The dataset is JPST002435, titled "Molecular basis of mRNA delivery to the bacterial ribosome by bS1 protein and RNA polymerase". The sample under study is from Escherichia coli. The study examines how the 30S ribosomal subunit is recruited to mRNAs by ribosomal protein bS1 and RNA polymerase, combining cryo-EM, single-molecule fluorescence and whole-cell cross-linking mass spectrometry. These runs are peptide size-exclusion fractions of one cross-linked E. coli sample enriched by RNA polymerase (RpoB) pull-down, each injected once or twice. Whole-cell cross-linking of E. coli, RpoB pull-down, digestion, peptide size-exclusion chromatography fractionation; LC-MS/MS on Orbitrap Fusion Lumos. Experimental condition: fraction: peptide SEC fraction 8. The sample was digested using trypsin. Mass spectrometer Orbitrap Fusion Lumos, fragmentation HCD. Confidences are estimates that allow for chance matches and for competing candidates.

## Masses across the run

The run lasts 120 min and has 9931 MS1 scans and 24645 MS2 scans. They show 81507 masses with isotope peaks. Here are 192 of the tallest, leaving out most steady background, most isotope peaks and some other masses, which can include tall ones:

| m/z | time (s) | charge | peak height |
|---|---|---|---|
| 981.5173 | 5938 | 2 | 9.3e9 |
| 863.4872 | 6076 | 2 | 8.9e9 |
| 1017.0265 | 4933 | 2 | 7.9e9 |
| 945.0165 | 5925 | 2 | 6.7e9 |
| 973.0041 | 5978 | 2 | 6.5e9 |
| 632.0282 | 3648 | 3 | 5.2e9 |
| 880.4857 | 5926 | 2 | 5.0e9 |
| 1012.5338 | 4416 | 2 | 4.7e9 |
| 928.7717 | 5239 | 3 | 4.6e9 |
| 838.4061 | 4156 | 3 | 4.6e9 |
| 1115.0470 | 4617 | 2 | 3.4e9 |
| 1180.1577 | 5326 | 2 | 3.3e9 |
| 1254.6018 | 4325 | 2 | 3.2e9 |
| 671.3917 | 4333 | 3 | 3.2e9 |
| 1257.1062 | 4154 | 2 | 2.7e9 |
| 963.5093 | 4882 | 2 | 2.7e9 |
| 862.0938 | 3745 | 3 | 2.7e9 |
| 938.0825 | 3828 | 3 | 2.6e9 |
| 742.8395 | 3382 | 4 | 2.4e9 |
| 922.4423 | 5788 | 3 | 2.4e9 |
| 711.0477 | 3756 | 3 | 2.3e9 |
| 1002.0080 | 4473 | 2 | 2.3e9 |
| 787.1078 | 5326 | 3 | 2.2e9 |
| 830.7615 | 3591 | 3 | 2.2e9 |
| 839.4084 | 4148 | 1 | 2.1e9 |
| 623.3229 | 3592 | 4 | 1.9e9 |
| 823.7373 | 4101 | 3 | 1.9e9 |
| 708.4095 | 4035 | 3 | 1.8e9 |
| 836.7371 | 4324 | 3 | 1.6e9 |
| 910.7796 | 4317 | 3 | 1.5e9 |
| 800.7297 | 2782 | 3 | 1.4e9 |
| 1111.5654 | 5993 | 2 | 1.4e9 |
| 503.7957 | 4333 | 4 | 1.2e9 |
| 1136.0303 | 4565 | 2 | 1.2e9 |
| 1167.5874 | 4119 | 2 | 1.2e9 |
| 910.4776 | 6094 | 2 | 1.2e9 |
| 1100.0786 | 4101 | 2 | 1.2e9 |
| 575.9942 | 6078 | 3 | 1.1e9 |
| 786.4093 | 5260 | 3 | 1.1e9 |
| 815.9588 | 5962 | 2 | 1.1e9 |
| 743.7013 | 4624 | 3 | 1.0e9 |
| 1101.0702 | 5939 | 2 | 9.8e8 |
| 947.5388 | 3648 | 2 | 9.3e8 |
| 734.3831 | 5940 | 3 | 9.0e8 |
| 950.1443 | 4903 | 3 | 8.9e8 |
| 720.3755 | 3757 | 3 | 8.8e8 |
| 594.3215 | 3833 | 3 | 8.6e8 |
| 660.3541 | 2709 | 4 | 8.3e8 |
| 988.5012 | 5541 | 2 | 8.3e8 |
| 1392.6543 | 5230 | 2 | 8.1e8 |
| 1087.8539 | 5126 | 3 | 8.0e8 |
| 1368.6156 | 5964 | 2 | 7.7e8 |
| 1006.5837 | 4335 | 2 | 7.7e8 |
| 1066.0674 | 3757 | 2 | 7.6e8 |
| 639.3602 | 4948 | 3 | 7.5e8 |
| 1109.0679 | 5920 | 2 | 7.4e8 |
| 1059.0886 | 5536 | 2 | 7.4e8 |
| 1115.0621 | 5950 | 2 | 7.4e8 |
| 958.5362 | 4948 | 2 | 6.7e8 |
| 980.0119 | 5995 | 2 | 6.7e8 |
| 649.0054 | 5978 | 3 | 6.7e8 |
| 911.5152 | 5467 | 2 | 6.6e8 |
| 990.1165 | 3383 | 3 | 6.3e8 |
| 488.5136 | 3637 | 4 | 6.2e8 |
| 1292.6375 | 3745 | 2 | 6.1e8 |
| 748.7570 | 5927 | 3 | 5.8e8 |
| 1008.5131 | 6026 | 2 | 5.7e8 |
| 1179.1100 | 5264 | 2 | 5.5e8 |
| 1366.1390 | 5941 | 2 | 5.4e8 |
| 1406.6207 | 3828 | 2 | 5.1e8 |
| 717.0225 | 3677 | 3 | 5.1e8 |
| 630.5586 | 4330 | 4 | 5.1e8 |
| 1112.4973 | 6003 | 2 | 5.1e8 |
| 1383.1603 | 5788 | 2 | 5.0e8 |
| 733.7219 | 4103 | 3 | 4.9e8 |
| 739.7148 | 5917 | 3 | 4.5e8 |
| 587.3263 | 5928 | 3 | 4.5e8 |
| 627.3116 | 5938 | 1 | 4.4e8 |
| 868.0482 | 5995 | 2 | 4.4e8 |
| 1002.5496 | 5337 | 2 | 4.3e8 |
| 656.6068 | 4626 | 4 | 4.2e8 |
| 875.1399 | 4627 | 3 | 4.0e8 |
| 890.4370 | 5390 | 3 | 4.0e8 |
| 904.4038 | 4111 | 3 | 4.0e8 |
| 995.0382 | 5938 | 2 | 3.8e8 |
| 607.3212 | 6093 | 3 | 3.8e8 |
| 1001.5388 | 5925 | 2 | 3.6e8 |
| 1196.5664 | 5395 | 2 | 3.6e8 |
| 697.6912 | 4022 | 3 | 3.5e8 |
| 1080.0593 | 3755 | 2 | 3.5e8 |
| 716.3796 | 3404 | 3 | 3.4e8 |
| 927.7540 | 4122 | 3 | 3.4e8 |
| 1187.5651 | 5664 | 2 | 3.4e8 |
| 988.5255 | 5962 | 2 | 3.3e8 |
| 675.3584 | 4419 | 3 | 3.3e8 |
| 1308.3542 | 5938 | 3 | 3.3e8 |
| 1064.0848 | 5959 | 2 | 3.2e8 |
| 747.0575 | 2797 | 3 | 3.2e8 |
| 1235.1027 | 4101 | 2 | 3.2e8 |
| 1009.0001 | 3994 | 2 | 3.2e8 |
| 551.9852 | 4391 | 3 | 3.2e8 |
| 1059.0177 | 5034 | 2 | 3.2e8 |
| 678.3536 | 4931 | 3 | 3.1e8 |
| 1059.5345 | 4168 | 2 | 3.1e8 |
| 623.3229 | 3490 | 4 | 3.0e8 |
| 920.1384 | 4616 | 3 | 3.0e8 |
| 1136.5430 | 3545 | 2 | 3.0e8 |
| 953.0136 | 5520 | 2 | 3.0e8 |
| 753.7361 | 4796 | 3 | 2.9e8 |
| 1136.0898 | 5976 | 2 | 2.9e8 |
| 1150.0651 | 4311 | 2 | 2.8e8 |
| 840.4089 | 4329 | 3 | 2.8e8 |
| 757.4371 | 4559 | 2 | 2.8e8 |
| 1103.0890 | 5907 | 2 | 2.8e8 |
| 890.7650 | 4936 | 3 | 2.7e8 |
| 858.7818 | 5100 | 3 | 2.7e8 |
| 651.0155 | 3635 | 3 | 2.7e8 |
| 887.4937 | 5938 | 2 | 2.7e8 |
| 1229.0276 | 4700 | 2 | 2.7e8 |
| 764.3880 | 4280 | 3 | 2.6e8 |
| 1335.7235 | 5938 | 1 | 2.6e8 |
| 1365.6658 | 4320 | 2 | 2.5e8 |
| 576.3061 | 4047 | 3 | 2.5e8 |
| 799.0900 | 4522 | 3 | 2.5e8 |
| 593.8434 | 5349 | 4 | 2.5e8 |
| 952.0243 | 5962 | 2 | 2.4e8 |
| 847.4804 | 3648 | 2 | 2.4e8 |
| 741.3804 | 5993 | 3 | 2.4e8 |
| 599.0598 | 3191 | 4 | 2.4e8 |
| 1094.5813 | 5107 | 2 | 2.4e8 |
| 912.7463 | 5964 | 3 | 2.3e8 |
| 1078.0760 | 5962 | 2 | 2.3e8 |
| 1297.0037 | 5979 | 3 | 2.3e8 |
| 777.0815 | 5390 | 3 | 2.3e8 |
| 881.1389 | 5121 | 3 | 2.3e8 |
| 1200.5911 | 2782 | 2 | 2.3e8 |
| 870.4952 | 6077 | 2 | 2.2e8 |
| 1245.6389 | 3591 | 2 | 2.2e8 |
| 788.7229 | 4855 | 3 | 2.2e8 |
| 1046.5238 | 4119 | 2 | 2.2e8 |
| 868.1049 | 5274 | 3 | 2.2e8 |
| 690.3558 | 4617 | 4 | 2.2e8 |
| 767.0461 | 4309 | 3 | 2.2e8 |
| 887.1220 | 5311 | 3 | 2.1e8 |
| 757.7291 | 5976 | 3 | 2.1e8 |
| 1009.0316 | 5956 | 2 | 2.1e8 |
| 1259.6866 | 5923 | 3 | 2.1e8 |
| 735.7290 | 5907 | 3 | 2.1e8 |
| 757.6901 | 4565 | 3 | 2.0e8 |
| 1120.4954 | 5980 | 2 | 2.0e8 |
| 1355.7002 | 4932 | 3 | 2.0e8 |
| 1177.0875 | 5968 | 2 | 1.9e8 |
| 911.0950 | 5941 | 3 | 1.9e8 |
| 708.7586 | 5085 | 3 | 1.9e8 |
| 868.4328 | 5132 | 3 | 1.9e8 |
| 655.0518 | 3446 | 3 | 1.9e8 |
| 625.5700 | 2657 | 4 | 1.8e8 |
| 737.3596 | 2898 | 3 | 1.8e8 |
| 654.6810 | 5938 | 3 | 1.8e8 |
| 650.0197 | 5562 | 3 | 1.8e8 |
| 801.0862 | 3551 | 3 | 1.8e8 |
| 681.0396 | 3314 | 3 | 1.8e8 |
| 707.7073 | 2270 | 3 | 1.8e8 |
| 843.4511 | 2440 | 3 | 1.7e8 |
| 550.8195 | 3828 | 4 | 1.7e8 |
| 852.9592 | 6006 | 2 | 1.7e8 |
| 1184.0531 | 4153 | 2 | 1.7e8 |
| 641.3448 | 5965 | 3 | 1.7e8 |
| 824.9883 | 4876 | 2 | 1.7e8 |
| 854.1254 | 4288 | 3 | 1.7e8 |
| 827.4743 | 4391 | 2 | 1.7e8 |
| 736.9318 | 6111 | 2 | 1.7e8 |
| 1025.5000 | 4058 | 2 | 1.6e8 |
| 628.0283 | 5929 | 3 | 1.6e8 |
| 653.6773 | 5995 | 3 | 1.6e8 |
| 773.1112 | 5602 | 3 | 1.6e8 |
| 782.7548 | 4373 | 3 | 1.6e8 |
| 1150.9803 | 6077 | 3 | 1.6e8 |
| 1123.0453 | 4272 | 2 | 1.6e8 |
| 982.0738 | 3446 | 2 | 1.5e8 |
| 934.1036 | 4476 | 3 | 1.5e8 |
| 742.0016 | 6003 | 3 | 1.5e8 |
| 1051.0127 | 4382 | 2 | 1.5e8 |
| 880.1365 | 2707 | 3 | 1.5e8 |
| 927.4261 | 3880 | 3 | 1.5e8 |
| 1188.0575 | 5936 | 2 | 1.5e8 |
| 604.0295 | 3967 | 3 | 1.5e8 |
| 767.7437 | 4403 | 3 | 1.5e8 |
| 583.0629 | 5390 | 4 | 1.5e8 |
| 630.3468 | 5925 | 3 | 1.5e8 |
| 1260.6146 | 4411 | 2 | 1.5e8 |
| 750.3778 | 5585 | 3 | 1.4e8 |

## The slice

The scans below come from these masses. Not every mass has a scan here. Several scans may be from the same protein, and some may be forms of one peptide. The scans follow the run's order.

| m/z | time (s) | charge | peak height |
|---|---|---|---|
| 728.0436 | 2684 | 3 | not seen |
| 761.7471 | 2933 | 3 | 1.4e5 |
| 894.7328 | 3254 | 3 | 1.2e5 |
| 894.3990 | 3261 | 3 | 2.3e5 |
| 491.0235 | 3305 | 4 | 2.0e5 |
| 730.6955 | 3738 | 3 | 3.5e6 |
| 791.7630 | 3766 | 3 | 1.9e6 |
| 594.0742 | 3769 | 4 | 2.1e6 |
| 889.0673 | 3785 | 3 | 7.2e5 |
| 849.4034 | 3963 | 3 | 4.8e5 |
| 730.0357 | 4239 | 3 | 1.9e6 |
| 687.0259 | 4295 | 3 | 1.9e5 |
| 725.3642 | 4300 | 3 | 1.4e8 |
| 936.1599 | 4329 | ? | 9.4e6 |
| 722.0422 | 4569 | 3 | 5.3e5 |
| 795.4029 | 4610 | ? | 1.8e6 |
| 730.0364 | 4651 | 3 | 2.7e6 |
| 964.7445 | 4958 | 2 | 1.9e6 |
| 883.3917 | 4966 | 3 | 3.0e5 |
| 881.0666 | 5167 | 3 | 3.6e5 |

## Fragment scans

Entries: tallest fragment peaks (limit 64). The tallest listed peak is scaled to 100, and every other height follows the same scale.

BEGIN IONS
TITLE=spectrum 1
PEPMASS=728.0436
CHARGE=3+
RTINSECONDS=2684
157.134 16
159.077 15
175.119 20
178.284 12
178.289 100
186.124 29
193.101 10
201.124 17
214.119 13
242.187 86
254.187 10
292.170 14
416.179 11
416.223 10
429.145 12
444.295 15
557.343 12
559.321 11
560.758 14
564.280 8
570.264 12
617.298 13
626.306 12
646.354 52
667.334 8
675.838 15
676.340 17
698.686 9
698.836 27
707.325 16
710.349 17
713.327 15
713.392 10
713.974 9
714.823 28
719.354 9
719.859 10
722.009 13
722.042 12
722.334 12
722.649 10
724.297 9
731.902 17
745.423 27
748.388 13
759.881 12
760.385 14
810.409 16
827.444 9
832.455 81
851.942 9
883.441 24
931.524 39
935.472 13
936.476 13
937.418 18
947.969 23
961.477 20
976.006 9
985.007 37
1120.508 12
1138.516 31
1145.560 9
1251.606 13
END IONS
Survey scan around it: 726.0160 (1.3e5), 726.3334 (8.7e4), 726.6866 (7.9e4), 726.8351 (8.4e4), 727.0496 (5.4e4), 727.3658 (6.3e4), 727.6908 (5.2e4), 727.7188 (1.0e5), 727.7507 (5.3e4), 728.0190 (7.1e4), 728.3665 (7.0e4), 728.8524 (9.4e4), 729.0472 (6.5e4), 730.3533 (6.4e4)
Rank 1: NVVSEAHNEGTIVSVSDGVIR
Probability: 99%
Peak identities: y8 = 832.455, y6 = 646.354, y9 = 931.524, y19(2+) = 985.007, b11 = 1138.516, a2 = 186.124, y7 = 745.423, y17-NH3(2+) = 883.441, b19(2+) = 947.969, y1 = 175.119, b14-H2O(2+) = 710.349, b13(2+) 13C = 676.340, b13(2+) = 675.838, internal GT = 159.077, y4 = 444.295, b11-H2O(2+) = 560.758, b15-H2O(2+) 13C = 760.385, b2 = 214.119, y18(2+) = 935.472, b12-H2O(2+) = 617.298, b12 = 1251.606, b15-H2O(2+) = 759.881, b12(2+) = 626.306, b11-H2O = 1120.508, precursor-H2O(3+) = 722.042, y5 = 559.321, b14(2+) 13C = 719.859, y19-H2O(2+) = 976.006, b14(2+) = 719.354

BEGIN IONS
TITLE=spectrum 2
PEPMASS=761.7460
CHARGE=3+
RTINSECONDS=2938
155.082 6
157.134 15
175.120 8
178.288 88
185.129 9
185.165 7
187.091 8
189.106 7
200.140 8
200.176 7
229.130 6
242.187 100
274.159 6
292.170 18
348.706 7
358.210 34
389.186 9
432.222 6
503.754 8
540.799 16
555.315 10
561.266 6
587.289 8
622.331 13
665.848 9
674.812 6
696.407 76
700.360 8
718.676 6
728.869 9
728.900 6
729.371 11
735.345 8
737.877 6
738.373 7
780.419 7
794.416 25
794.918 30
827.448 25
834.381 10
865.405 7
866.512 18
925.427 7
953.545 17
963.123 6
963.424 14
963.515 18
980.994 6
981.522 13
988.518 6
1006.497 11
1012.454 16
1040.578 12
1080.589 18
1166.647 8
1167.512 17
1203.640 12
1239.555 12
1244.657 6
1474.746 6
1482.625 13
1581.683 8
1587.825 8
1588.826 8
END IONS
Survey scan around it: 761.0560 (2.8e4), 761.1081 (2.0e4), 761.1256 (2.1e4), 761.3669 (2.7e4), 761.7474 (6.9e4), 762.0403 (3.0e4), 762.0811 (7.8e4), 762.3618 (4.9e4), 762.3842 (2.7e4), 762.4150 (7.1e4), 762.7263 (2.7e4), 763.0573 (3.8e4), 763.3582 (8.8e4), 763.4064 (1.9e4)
Rank 1: VMRPITEPGVYSSGIPLQPNK
Probability: 90%
Peak identities: y6 = 696.407, y3 = 358.210, b15(2+) 13C = 794.918, b7 = 827.448, b15(2+) = 794.416, b18(2+) = 963.515, b10 = 1080.589, y8 = 866.512, y9 = 953.545, b10(2+) = 540.799, b11(2+) = 622.331, b9 = 981.522, y11 = 1203.640, y10 = 1040.578, b14-H2O(2+) 13C = 729.371, b12(2+) = 665.848, b14-H2O(2+) = 728.869, b15 13C = 1588.826, b13-H2O(2+) = 700.360, b15 = 1587.825, b14(2+) 13C = 738.373, y6(2+) = 348.706, b14(2+) = 737.877, b14 = 1474.746, y14(2+) = 728.900

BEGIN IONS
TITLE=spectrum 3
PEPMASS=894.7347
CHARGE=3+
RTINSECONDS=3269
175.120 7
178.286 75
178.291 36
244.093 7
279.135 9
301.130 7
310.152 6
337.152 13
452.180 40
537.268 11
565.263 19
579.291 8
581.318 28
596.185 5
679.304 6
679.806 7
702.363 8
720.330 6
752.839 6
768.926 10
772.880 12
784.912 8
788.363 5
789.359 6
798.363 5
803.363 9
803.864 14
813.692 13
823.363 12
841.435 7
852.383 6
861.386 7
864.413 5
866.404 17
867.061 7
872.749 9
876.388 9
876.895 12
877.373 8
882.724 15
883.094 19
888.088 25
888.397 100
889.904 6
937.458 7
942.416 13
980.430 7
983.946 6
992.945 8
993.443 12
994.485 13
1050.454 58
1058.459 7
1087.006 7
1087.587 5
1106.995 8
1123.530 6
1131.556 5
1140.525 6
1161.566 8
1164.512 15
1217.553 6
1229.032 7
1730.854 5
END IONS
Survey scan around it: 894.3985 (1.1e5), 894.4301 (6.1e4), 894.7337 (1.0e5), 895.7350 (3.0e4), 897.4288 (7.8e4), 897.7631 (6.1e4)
Rank 1: QPQDIDTMFTFSM[+15.9949]EGNNQPTAHR as its M+1 isotope
Probability: 99%
Peak identities: precursor-H2O(3+) = 888.397, y18(2+) = 1050.454, b4-NH3 = 452.180, y5 = 581.318, b5-NH3 = 565.263, y20(2+) = 1164.512, y14(2+) 13C = 803.864, b3-NH3 = 337.152, y9 = 994.485, y16(2+) = 942.416, y17(2+) 13C = 993.443, y15(2+) = 876.895, y14(2+) = 803.363, y17(2+) = 992.945, y19(2+) = 1106.995, internal QD = 244.093, y1 = 175.120, y12(2+) 13C = 679.806, b9-H2O = 1058.459, y8 = 937.458, internal TAH = 310.152, y13(2+) = 752.839, y10 = 1123.530, y12(2+) = 679.304, b7 = 798.363

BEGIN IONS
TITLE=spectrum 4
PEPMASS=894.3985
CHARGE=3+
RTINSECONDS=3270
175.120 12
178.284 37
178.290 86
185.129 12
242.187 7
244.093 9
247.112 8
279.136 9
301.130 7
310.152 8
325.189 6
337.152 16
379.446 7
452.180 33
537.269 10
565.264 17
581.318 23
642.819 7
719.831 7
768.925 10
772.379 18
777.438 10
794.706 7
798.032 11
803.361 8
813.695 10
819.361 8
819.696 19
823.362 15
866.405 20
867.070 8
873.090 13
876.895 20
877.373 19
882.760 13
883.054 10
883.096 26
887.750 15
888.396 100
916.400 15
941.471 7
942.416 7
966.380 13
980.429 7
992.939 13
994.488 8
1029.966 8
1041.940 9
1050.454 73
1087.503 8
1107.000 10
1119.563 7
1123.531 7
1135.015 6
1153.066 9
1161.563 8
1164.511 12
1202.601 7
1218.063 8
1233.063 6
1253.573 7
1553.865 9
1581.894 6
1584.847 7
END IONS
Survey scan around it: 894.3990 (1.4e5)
Rank 1: QPQDIDTMFTFSM[+15.9949]EGNNQPTAHR
Probability: 99%
Peak identities: precursor-H2O(3+) = 888.396, y18(2+) = 1050.454, b4-NH3 = 452.180, y5 = 581.318, y15(2+) = 876.895, y21(3+) 13C = 819.696, b5-NH3 = 565.264, b3-NH3 = 337.152, y17(2+) = 992.939, y20(2+) = 1164.511, y1 = 175.120, y19(2+) = 1107.000, y18-NH3(2+) = 1041.940, internal TAH = 310.152, y14(2+) = 803.361, y21(3+) = 819.361, y9 = 994.488, y16(2+) = 942.416, y10 = 1123.531

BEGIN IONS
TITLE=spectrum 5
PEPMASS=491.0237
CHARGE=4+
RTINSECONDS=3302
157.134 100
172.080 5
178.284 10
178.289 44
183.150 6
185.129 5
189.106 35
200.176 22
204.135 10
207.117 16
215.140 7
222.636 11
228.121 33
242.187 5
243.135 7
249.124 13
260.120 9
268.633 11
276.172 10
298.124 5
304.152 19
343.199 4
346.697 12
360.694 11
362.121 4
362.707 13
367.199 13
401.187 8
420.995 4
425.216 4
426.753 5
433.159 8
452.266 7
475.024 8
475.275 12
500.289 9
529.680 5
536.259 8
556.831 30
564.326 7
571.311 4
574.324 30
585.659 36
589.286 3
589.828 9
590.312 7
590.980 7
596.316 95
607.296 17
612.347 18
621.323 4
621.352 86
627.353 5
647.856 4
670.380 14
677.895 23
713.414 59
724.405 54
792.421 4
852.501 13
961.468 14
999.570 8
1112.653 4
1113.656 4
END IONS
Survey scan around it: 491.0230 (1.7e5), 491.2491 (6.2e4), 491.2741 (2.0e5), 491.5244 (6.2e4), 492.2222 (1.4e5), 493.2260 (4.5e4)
Rank 1: C[+57.0215]IYVAIGQKAST[-18.0106]ISNVVR
Probability: 30%
Lower-ranked matches: C[+57.0215]IYVAIGQKAS[-18.0106]TISNVVR [5%]
These differ only in where the modification sits.
Peak identities, assuming the first: b11(2+) = 596.316, y12(2+) = 621.352, y14(2+) = 713.414, y13(2+) = 677.895, y12-H2O(2+) = 612.347, b5 = 607.296, b4 = 536.259, y13(3+) = 452.266, b5-H2O = 589.286

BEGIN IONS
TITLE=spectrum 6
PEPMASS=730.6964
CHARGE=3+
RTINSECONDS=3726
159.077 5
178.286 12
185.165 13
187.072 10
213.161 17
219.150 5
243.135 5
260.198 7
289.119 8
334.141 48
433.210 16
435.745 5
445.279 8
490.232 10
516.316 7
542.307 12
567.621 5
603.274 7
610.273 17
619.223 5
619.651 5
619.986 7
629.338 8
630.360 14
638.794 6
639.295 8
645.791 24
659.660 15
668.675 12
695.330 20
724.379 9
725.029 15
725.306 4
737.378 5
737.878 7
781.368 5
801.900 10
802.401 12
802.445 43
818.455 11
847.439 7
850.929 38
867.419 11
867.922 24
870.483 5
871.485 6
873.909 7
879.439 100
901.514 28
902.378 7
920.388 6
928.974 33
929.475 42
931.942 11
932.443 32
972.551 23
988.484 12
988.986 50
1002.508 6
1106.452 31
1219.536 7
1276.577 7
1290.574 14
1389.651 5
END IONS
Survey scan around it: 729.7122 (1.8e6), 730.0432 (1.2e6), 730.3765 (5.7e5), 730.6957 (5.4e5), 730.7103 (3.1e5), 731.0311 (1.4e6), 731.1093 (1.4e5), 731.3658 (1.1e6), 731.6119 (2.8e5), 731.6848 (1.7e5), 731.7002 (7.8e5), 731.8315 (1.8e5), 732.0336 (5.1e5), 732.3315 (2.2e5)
Rank 1: DAFVGPTLIAYSM[+15.9949]EHPGAAAR
Probability: 90%
Peak identities: y17(2+) = 879.439, b3 = 334.141, y18(2+) 13C = 929.475, y16(2+) = 850.929, y18(2+) = 928.974, y13(2+) = 695.330, b4 = 433.210, y15(2+) = 802.401, y6 = 542.307, y19(3+) = 668.675, b2 = 187.072, b5 = 490.232, y12(2+) 13C = 639.295, y17-CH4SO(2+) = 847.439, y11(2+) = 603.274, y18(3+) 13C = 619.986, y12 = 1276.577, y12(2+) = 638.794, y19(2+) = 1002.508, y13 = 1389.651, y18(3+) = 619.651, a2 = 159.077

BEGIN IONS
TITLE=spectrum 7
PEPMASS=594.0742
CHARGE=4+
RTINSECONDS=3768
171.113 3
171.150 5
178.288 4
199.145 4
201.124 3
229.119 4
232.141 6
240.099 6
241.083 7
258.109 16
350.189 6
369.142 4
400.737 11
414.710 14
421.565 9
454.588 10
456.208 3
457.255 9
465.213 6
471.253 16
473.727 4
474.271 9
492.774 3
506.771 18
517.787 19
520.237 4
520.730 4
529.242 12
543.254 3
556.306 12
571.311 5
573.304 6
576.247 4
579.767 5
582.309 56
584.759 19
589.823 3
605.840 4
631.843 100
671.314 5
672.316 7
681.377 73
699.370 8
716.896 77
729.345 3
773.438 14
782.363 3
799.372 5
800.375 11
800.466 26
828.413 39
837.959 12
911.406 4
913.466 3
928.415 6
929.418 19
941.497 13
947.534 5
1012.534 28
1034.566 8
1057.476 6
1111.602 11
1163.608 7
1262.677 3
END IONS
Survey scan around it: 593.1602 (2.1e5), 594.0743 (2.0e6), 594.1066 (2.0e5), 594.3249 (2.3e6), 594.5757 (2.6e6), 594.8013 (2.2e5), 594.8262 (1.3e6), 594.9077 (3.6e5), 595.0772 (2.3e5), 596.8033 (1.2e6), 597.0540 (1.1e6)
Rank 1: VKDDLQELAVVESFPTKIEGR
Probability: 99%
Peak identities: y11(2+) = 631.843, y13(2+) = 716.896, y12(2+) = 681.377, y10(2+) = 582.309, b7 = 828.413, b9 = 1012.534, y7 = 800.466, y9(2+) = 517.787, b9(2+) = 506.771, internal QE = 258.109, b8(2+) = 471.253, b7(2+) = 414.710, y14(2+) = 773.438, b8 = 941.497, b10(2+) = 556.306, y15(2+) = 837.959, y7(2+) = 400.737, b10 = 1111.602, y12(3+) = 454.588, y4 = 474.271, y11(3+) = 421.565, b6 = 699.370, y9 = 1034.566, y10 = 1163.608, y10-H2O(2+) = 573.304, b6(2+) = 350.189, internal QE-H2O = 240.099, y2 = 232.141, internal VV-CO = 171.150, b5 = 571.311, y8 = 947.534, b11(2+) = 605.840, internal VV = 199.145, internal DL = 229.119, internal AV = 171.113, precursor-NH3(4+) = 589.823, y11 = 1262.677, internal DL-CO = 201.124

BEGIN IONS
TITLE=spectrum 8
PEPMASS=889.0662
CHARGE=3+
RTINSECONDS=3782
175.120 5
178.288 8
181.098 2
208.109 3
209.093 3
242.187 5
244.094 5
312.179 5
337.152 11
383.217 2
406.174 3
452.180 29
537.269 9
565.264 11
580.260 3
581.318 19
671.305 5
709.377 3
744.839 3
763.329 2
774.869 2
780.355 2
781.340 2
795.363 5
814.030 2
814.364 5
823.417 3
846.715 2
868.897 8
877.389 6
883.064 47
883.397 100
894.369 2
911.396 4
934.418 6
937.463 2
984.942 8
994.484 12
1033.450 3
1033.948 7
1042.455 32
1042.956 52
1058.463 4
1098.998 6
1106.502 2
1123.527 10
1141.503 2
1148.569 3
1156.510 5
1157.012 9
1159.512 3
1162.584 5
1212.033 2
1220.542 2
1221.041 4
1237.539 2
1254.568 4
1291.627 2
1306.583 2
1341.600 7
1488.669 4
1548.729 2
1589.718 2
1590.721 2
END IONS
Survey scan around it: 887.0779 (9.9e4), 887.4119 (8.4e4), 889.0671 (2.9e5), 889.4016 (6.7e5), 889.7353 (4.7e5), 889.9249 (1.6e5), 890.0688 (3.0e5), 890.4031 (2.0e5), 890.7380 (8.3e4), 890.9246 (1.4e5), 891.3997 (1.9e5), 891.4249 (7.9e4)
Compared with scan 4, the neutral mass is about 16.00 Da lighter. Recurring here: scan 4's y1, y5, y9 and y10. Moved by the same mass, divided by the ion's charge: that scan's y14(2+) to 795.363, y15(2+) to 868.897, y16(2+) to 934.418, y17(2+) to 984.942, y18(2+) to 1042.455.
Rank 1: QPQDIDTMFTFSMEGNNQPTAHR
Probability: 99%
Peak identities: precursor-NH3(3+) = 883.397, y18(2+) 13C = 1042.956, precursor-H2O(3+) = 883.064, y18(2+) = 1042.455, b4-NH3 = 452.180, y5 = 581.318, y9 = 994.484, b5-NH3 = 565.264, b3-NH3 = 337.152, y10 = 1123.527, y20(2+) 13C = 1157.012, y15(2+) = 868.897, y17(2+) = 984.942, y12 = 1341.600, y18-NH3(2+) = 1033.948, y19(2+) = 1098.998, y16(2+) = 934.418, y2 = 312.179, y20(2+) = 1156.510, y14(2+) = 795.363, internal QD = 244.094, y1 = 175.120, y21(3+) 13C = 814.364, y12(2+) = 671.305, b8-H2O = 911.396, y11 = 1254.568, y21(2+) 13C = 1221.041, b9-H2O = 1058.463, y13 = 1488.669, y6 = 709.377, b10-H2O = 1159.512, b2-NH3 = 209.093, y13(2+) = 744.839, y18-H2O(2+) = 1033.450, y7 = 823.417, b2-H2O = 208.109, y21(3+) = 814.030, b7-NH3 = 781.340, y8 = 937.463, y3 = 383.217, b11-H2O = 1306.583, y14 13C = 1590.721, y11-NH3 = 1237.539, y21(2+) = 1220.542, y14 = 1589.718, y21-NH3(2+) = 1212.033, y10-NH3 = 1106.502, b7-H2O = 780.355

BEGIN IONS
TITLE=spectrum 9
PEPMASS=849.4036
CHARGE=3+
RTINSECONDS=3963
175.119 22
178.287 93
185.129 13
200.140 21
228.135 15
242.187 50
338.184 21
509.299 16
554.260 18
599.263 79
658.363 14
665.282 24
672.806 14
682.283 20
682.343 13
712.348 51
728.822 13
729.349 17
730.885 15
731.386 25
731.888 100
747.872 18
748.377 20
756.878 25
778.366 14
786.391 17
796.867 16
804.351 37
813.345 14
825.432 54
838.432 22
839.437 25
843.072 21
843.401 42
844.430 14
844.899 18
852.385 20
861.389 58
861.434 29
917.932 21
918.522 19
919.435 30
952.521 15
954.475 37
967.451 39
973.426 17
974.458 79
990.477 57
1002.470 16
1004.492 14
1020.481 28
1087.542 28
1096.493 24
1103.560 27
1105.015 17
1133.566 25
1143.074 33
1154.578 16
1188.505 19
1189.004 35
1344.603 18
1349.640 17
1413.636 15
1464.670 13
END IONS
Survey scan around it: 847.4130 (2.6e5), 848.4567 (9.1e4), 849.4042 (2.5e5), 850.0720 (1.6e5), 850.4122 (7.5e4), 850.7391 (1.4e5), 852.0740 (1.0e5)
Rank 1: LYDHLNYTLTDDQELINM[+15.9949]YR
Probability: 99%
Peak identities: y4 = 599.263, b14(2+) = 861.389, y6 = 825.432, y5 = 712.348, precursor-H2O(3+) = 843.401, y7 = 954.475, b7 = 919.435, b8 = 1020.481, b9 = 1133.566, b18-NH3(2+) = 1096.493, y1 = 175.119, b15(2+) = 917.932, y2 = 338.184, b14-H2O(2+) = 852.385, b18(2+) = 1105.015, b11 = 1349.640, b13(2+) = 796.867, b8-H2O = 1002.470, y11 = 1413.636, b12 = 1464.670

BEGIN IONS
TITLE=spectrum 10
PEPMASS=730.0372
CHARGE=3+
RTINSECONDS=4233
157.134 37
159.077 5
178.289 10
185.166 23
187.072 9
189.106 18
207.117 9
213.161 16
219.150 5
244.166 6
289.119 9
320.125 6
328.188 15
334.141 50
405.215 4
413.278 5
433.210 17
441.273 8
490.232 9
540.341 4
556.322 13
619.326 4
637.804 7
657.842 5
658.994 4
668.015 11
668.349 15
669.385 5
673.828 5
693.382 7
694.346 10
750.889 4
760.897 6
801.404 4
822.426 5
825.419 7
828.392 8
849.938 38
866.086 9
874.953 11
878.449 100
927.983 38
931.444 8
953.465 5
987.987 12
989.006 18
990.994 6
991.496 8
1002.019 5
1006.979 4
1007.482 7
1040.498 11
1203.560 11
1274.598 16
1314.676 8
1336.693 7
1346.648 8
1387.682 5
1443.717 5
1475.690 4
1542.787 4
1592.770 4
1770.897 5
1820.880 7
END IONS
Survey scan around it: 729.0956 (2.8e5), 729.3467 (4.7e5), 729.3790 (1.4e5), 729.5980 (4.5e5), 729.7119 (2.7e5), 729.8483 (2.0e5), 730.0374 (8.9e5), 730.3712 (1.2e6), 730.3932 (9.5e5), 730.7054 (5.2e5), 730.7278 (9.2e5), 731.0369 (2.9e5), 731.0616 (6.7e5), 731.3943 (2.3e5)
Against scan 6, the neutral mass is about 1.98 Da lighter. The peaks in common include scan 6's b2, b3, b4 and b5. Shifted by that mass, divided by the ion's charge: scan 6's y12 to 1274.598, y12(2+) to 637.804, y13 to 1387.682, y13(2+) to 694.346, y16(2+) to 849.938.
Rank 1: DAFVGPTLIAYSMEHPGAAAR[+14.0157]
Probability: 80%
Peak identities: y17(2+) = 878.449, b3 = 334.141, y16(2+) = 849.938, y18(2+) = 927.983, b4 = 433.210, y12 = 1274.598, y19(3+) 13C = 668.349, y6 = 556.322, y11 = 1203.560, y19(3+) = 668.015, y10 = 1040.498, y13(2+) = 694.346, b2 = 187.072, b5 = 490.232, y12(2+) = 637.804, y7 = 693.382, y13 = 1387.682, y9 = 953.465, y8 = 822.426, a2 = 159.077, a4 = 405.215, y14(2+) = 750.889

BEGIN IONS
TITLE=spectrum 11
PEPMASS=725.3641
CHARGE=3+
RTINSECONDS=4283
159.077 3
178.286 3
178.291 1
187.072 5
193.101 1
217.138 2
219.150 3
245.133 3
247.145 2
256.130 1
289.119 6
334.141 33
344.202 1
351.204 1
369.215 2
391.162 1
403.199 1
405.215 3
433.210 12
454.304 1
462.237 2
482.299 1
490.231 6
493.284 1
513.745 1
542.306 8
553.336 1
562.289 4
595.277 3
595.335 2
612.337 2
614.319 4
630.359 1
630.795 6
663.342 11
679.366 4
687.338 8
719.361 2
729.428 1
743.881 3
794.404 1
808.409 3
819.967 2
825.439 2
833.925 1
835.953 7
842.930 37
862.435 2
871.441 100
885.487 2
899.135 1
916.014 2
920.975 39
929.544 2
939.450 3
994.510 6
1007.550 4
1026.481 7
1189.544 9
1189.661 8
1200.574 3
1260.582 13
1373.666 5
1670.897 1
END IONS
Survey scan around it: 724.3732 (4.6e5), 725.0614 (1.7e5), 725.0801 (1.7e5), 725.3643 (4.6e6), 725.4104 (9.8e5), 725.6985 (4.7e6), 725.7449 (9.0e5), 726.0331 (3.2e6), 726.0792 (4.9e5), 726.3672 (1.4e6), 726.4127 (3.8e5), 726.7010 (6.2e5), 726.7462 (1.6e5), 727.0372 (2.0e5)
Against scan 6, the neutral mass is about 16.00 Da lighter. Recurring here: scan 6's b2, b3, b4, b5 and y6. Moved by the same mass, divided by the ion's charge: scan 6's y11(2+) to 595.277, y12 to 1260.582, y12(2+) to 630.795, y13 to 1373.666, y13(2+) to 687.338.
Rank 1: DAFVGPTLIAYSMEHPGAAAR
Probability: 99%
Peak identities: y17(2+) = 871.441, y18(2+) = 920.975, y16(2+) = 842.930, b3 = 334.141, y12 = 1260.582, b4 = 433.210, y19(3+) = 663.342, y11 = 1189.544, y6 = 542.306, y13(2+) = 687.338, y10 = 1026.481, b5 = 490.231, y12(2+) = 630.795, y19(2+) = 994.510, y13 = 1373.666, b2 = 187.072, y7 = 679.366, y18(3+) = 614.319, a2 = 159.077, y14(2+) = 743.881, internal FV-CO = 219.150, y9 = 939.450, y11(2+) = 595.277, y8 = 808.409, a4 = 405.215, a5 = 462.237, precursor-H2O(3+) = 719.361, internal GPTL = 369.215, internal FV = 247.145, y17-H2O(2+) = 862.435, y15(2+) = 794.404, internal GPT = 256.130, y10(2+) = 513.745, y16-H2O(2+) = 833.925

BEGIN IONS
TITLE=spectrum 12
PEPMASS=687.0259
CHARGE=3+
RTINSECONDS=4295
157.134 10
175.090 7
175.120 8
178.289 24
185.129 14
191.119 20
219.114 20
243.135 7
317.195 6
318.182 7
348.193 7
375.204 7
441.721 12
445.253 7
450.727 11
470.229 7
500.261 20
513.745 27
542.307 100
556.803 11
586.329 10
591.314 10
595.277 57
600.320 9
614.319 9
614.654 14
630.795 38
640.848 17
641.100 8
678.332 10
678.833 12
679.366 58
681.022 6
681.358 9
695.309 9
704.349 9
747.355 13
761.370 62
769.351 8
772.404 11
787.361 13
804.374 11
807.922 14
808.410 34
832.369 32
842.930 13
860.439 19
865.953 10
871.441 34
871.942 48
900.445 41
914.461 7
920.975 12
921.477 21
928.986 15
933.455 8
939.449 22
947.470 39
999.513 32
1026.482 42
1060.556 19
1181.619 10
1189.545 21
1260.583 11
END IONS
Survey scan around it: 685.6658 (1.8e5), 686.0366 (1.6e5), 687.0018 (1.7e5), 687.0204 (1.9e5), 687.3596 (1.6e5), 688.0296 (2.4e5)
Against scan 11, the neutral mass is about 115.01 Da lighter. Recurring here: that scan's y11, y11(2+), y12, y12(2+), y16(2+), y17(2+), y18(2+) and y18(3+).
Rank 1: AFVGPTLIAYSMEHPGAAAR
Probability: 90%
Peak identities: y6 = 542.307, y7 = 679.366, y11(2+) = 595.277, b17(2+) = 871.942, y10 = 1026.482, y12(2+) = 630.795, y17(2+) = 871.441, y8 = 808.410, y10(2+) = 513.745, y9 = 939.449, y18(2+) 13C = 921.477, y11 = 1189.545, b2 = 219.114, a2 = 191.119, internal IA = 185.129, y18(3+) 13C = 614.654, y16(2+) = 842.930, y13-H2O(2+) 13C = 678.833, y18(2+) = 920.975, y12 = 1260.583, internal IA-CO = 157.134, y13-H2O(2+) = 678.332, y18(3+) = 614.319, precursor-H2O(3+) 13C = 681.358, y1 = 175.120, b4 = 375.204, b3 = 318.182, y5 = 445.253, y9(2+) = 470.229, internal IAY = 348.193, y3 = 317.195, precursor-H2O(3+) = 681.022

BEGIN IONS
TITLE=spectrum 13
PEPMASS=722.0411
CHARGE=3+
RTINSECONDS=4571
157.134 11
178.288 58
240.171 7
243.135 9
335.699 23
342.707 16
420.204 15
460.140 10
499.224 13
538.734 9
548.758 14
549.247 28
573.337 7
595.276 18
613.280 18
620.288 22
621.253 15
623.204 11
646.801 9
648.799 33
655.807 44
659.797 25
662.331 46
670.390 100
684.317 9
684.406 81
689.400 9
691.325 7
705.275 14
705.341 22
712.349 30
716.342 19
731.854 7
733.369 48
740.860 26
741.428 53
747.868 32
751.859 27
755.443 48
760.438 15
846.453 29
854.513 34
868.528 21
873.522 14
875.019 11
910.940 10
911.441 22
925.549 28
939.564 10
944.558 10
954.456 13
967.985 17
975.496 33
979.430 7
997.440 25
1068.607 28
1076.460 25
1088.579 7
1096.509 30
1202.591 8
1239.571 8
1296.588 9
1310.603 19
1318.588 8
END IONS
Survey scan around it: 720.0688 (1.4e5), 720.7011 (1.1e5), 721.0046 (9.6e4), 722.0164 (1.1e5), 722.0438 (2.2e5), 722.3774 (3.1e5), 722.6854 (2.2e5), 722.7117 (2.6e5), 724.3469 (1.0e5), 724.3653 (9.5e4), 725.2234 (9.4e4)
Rank 1: GPLDHDGFSAVE[+14.0157]AIAPGVIER
Probability: 40%
Peak identities: y6 = 670.390, y7 = 741.428, b13(2+) = 655.807, y8 = 854.513, b15(2+) = 747.868, b11 = 1096.509, b14(2+) = 712.349, y9 = 925.549, y10 = 1068.607, b10 = 997.440, y6(2+) = 335.699, b12(2+) = 620.288, b13 = 1310.603, b11(2+) = 548.758, b10(2+) = 499.224, b13-H2O(2+) = 646.801, b12 = 1239.571, y5 = 573.337, a3 = 240.171, b10-H2O = 979.430

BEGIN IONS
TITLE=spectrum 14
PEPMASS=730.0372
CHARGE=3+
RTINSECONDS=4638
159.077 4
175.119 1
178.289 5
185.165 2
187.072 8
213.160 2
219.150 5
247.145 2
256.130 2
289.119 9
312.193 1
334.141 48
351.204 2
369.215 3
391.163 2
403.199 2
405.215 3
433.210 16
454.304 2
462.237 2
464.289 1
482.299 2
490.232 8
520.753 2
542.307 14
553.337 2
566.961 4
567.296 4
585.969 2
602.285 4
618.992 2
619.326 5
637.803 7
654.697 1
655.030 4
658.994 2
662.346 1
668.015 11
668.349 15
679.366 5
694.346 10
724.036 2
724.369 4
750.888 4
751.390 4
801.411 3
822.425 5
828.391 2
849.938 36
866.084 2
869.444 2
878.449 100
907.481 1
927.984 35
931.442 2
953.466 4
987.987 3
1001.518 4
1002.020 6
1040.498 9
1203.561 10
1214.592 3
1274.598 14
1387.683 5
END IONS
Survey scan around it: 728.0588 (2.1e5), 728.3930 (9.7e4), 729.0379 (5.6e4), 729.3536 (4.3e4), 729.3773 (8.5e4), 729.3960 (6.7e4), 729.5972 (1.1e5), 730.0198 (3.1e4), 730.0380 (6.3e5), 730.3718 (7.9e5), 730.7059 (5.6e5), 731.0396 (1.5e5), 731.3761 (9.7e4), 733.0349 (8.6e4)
Compared with scan 11, the neutral mass is about 14.02 Da heavier. The peaks in common include scan 11's b2, b3, b4, b5, y6 and y7. Moved by the same mass, divided by the ion's charge: scan 11's y8 to 822.425, y9 to 953.466, y10 to 1040.498, y10(2+) to 520.753, y11 to 1203.561.
Rank 1: DAFVGPTLIAYSME[+14.0157]HPGAAAR
Probability: 90%
Peak identities: y17(2+) = 878.449, b3 = 334.141, y16(2+) = 849.938, y18(2+) = 927.984, b4 = 433.210, y19(3+) 13C = 668.349, y12 = 1274.598, y6 = 542.307, y19(3+) = 668.015, y13(2+) = 694.346, y11 = 1203.561, y10 = 1040.498, b5 = 490.232, b2 = 187.072, y12(2+) = 637.803, y19(2+) 13C = 1002.020, y7 = 679.366, y8 = 822.425, internal FV-CO = 219.150, y18(3+) 13C = 619.326, y13 = 1387.683, y19(2+) = 1001.518, y9 = 953.466, a2 = 159.077, y14(2+) 13C = 751.390, precursor-H2O(3+) 13C = 724.369, y11(2+) = 602.285, y14(2+) = 750.888, a4 = 405.215, b8 = 801.411, internal GPTL = 369.215, y18(3+) = 618.992, a5 = 462.237, internal FV = 247.145, internal GPT = 256.130, precursor-H2O(3+) = 724.036, y8-NH3(2+) = 403.199, y10(2+) = 520.753, y17-H2O(2+) = 869.444, y7-NH3 = 662.346, internal PTL = 312.193, y1 = 175.119

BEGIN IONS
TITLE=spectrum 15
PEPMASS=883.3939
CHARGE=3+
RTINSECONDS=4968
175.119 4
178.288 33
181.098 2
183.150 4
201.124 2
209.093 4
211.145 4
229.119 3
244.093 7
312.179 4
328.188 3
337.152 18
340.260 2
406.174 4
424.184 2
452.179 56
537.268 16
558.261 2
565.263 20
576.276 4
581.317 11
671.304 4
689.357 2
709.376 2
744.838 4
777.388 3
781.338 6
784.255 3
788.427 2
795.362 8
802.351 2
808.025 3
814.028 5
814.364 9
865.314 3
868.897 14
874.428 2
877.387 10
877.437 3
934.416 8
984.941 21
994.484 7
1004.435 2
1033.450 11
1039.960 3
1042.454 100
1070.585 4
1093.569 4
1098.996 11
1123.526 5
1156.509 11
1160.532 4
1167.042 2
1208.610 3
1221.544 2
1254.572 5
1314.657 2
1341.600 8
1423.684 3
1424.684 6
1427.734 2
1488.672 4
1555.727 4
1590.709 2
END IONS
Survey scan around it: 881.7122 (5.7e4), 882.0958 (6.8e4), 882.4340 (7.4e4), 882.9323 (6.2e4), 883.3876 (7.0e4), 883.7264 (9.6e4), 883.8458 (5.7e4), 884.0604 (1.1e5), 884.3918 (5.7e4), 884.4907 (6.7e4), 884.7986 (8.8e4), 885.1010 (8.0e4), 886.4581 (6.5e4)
Compared with scan 8, the neutral mass is about 17.02 Da lighter. The peaks in common include scan 8's y14(2+), y15(2+), y16(2+), y17(2+), y18(2+), y19(2+), y20(2+) and y21(3+).
Rank 1: [-17.0265]-QPQDIDTMFTFSMEGNNQPTAHR
Probability: 99%
Peak identities: y18(2+) = 1042.454, b4 = 452.179, y17(2+) = 984.941, b5 = 565.263, b3 = 337.152, a5 = 537.268, y15(2+) = 868.897, y18-H2O(2+) = 1033.450, y19(2+) = 1098.996, y5 = 581.317, y20(2+) = 1156.509, precursor-H2O(3+) = 877.387, y21(3+) 13C = 814.364, y14(2+) = 795.362, y16(2+) = 934.416, y12 = 1341.600, internal QD = 244.093, y9 = 994.484, b7 = 781.338, y11 = 1254.572, y21(3+) = 814.028, y10 = 1123.526, y12(2+) = 671.304, y2 = 312.179, b2 = 209.093, y1 = 175.119, y13(2+) = 744.838, y13 = 1488.672, internal DI = 229.119, a2 = 181.098, internal DI-CO = 201.124, a4 = 424.184, y6 = 709.376

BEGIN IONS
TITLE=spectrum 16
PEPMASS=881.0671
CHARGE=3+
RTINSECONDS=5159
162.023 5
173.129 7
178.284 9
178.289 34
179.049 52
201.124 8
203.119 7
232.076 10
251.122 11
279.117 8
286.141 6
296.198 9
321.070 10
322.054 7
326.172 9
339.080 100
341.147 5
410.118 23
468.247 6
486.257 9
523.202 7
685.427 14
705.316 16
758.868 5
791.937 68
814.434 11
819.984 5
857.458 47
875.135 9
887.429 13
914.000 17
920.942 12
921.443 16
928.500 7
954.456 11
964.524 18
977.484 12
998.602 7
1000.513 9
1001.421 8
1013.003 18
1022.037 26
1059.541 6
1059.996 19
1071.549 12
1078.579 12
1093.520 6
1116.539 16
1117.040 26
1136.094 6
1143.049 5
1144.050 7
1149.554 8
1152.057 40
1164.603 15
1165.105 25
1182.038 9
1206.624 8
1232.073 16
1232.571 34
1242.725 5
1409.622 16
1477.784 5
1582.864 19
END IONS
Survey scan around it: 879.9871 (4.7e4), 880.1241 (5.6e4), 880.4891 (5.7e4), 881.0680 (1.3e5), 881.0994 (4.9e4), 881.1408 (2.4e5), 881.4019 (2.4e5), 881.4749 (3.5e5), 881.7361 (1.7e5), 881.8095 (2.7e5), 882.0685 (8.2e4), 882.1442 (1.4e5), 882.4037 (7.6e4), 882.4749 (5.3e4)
Rank 1: FMPLDTENGQVPERLDFELAC[+57.0215]C[+57.0215]
Probability: 90%
Peak identities: y2 = 339.080, y1 = 179.049, b20(2+) = 1152.057, b11 = 1232.571, b19(2+) 13C = 1117.040, y3 = 410.118, b18(2+) = 1059.996, b19(2+) = 1116.539, b21(2+) = 1232.073, y11 = 1409.622, a2 = 251.122, y2-H2O = 321.070, internal PLD = 326.172, y20(2+) = 1182.038, b2 = 279.117, y4 = 523.202, b20-H2O(2+) = 1143.049
Apparently also in the isolation window: LSLGDLDTLMPQDMINAKPISAAVK/3 at m/z 881.14, with b2 = 201.124, b5 = 486.257, y7 = 685.427, b9 = 928.500, y10 = 998.602, b10 = 1059.541, y12 = 1242.725, y15 = 1582.864

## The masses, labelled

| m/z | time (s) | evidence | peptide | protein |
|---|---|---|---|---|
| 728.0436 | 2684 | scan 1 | NVVSEAHNEGTIVSVSDGVIR | atpA |
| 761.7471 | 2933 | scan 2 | VMRPITEPGVYSSGIPLQPNK | lpxD |
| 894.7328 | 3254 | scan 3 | QPQDIDTMFTFSM[+15.9949]EGNNQPTAHR as its M+1 isotope | nuoG |
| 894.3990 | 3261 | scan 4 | QPQDIDTMFTFSM[+15.9949]EGNNQPTAHR | nuoG |
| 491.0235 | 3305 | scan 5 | C[+57.0215]IYVAIGQKAST[-18.0106]ISNVVR (only a guess) | atpA, if the peptide is right |
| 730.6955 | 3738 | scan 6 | DAFVGPTLIAYSM[+15.9949]EHPGAAAR | rplJ |
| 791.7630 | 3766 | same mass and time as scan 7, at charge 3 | VKDDLQELAVVESFPTKIEGR | infC |
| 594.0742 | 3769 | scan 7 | VKDDLQELAVVESFPTKIEGR | infC |
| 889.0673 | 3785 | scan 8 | QPQDIDTMFTFSMEGNNQPTAHR | nuoG |
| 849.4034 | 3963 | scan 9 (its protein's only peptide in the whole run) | LYDHLNYTLTDDQELINM[+15.9949]YR | cnu (rests on one peptide) |
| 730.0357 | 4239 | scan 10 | DAFVGPTLIAYSMEHPGAAAR[+14.0157] (uncertain) | rplJ, if the peptide is right |
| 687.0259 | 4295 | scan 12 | AFVGPTLIAYSMEHPGAAAR | rplJ |
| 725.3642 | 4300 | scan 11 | DAFVGPTLIAYSMEHPGAAAR | rplJ |
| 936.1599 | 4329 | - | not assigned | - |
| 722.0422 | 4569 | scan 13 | GPLDHDGFSAVE[+14.0157]AIAPGVIER (only a guess) | atpA, if the peptide is right |
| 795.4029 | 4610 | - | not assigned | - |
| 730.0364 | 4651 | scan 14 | DAFVGPTLIAYSME[+14.0157]HPGAAAR | rplJ |
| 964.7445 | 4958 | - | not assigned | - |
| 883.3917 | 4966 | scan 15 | [-17.0265]-QPQDIDTMFTFSMEGNNQPTAHR | nuoG |
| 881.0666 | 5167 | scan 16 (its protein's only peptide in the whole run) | FMPLDTENGQVPERLDFELAC[+57.0215]C[+57.0215] | zapD (rests on one peptide) |

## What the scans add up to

- Scans 6, 11, 12 and 14: 2 peptides of Large ribosomal subunit protein uL10 (rplJ, P0A7J5). These scans cover residues 74-94 of its 165 residues. Scan 10 may belong here too.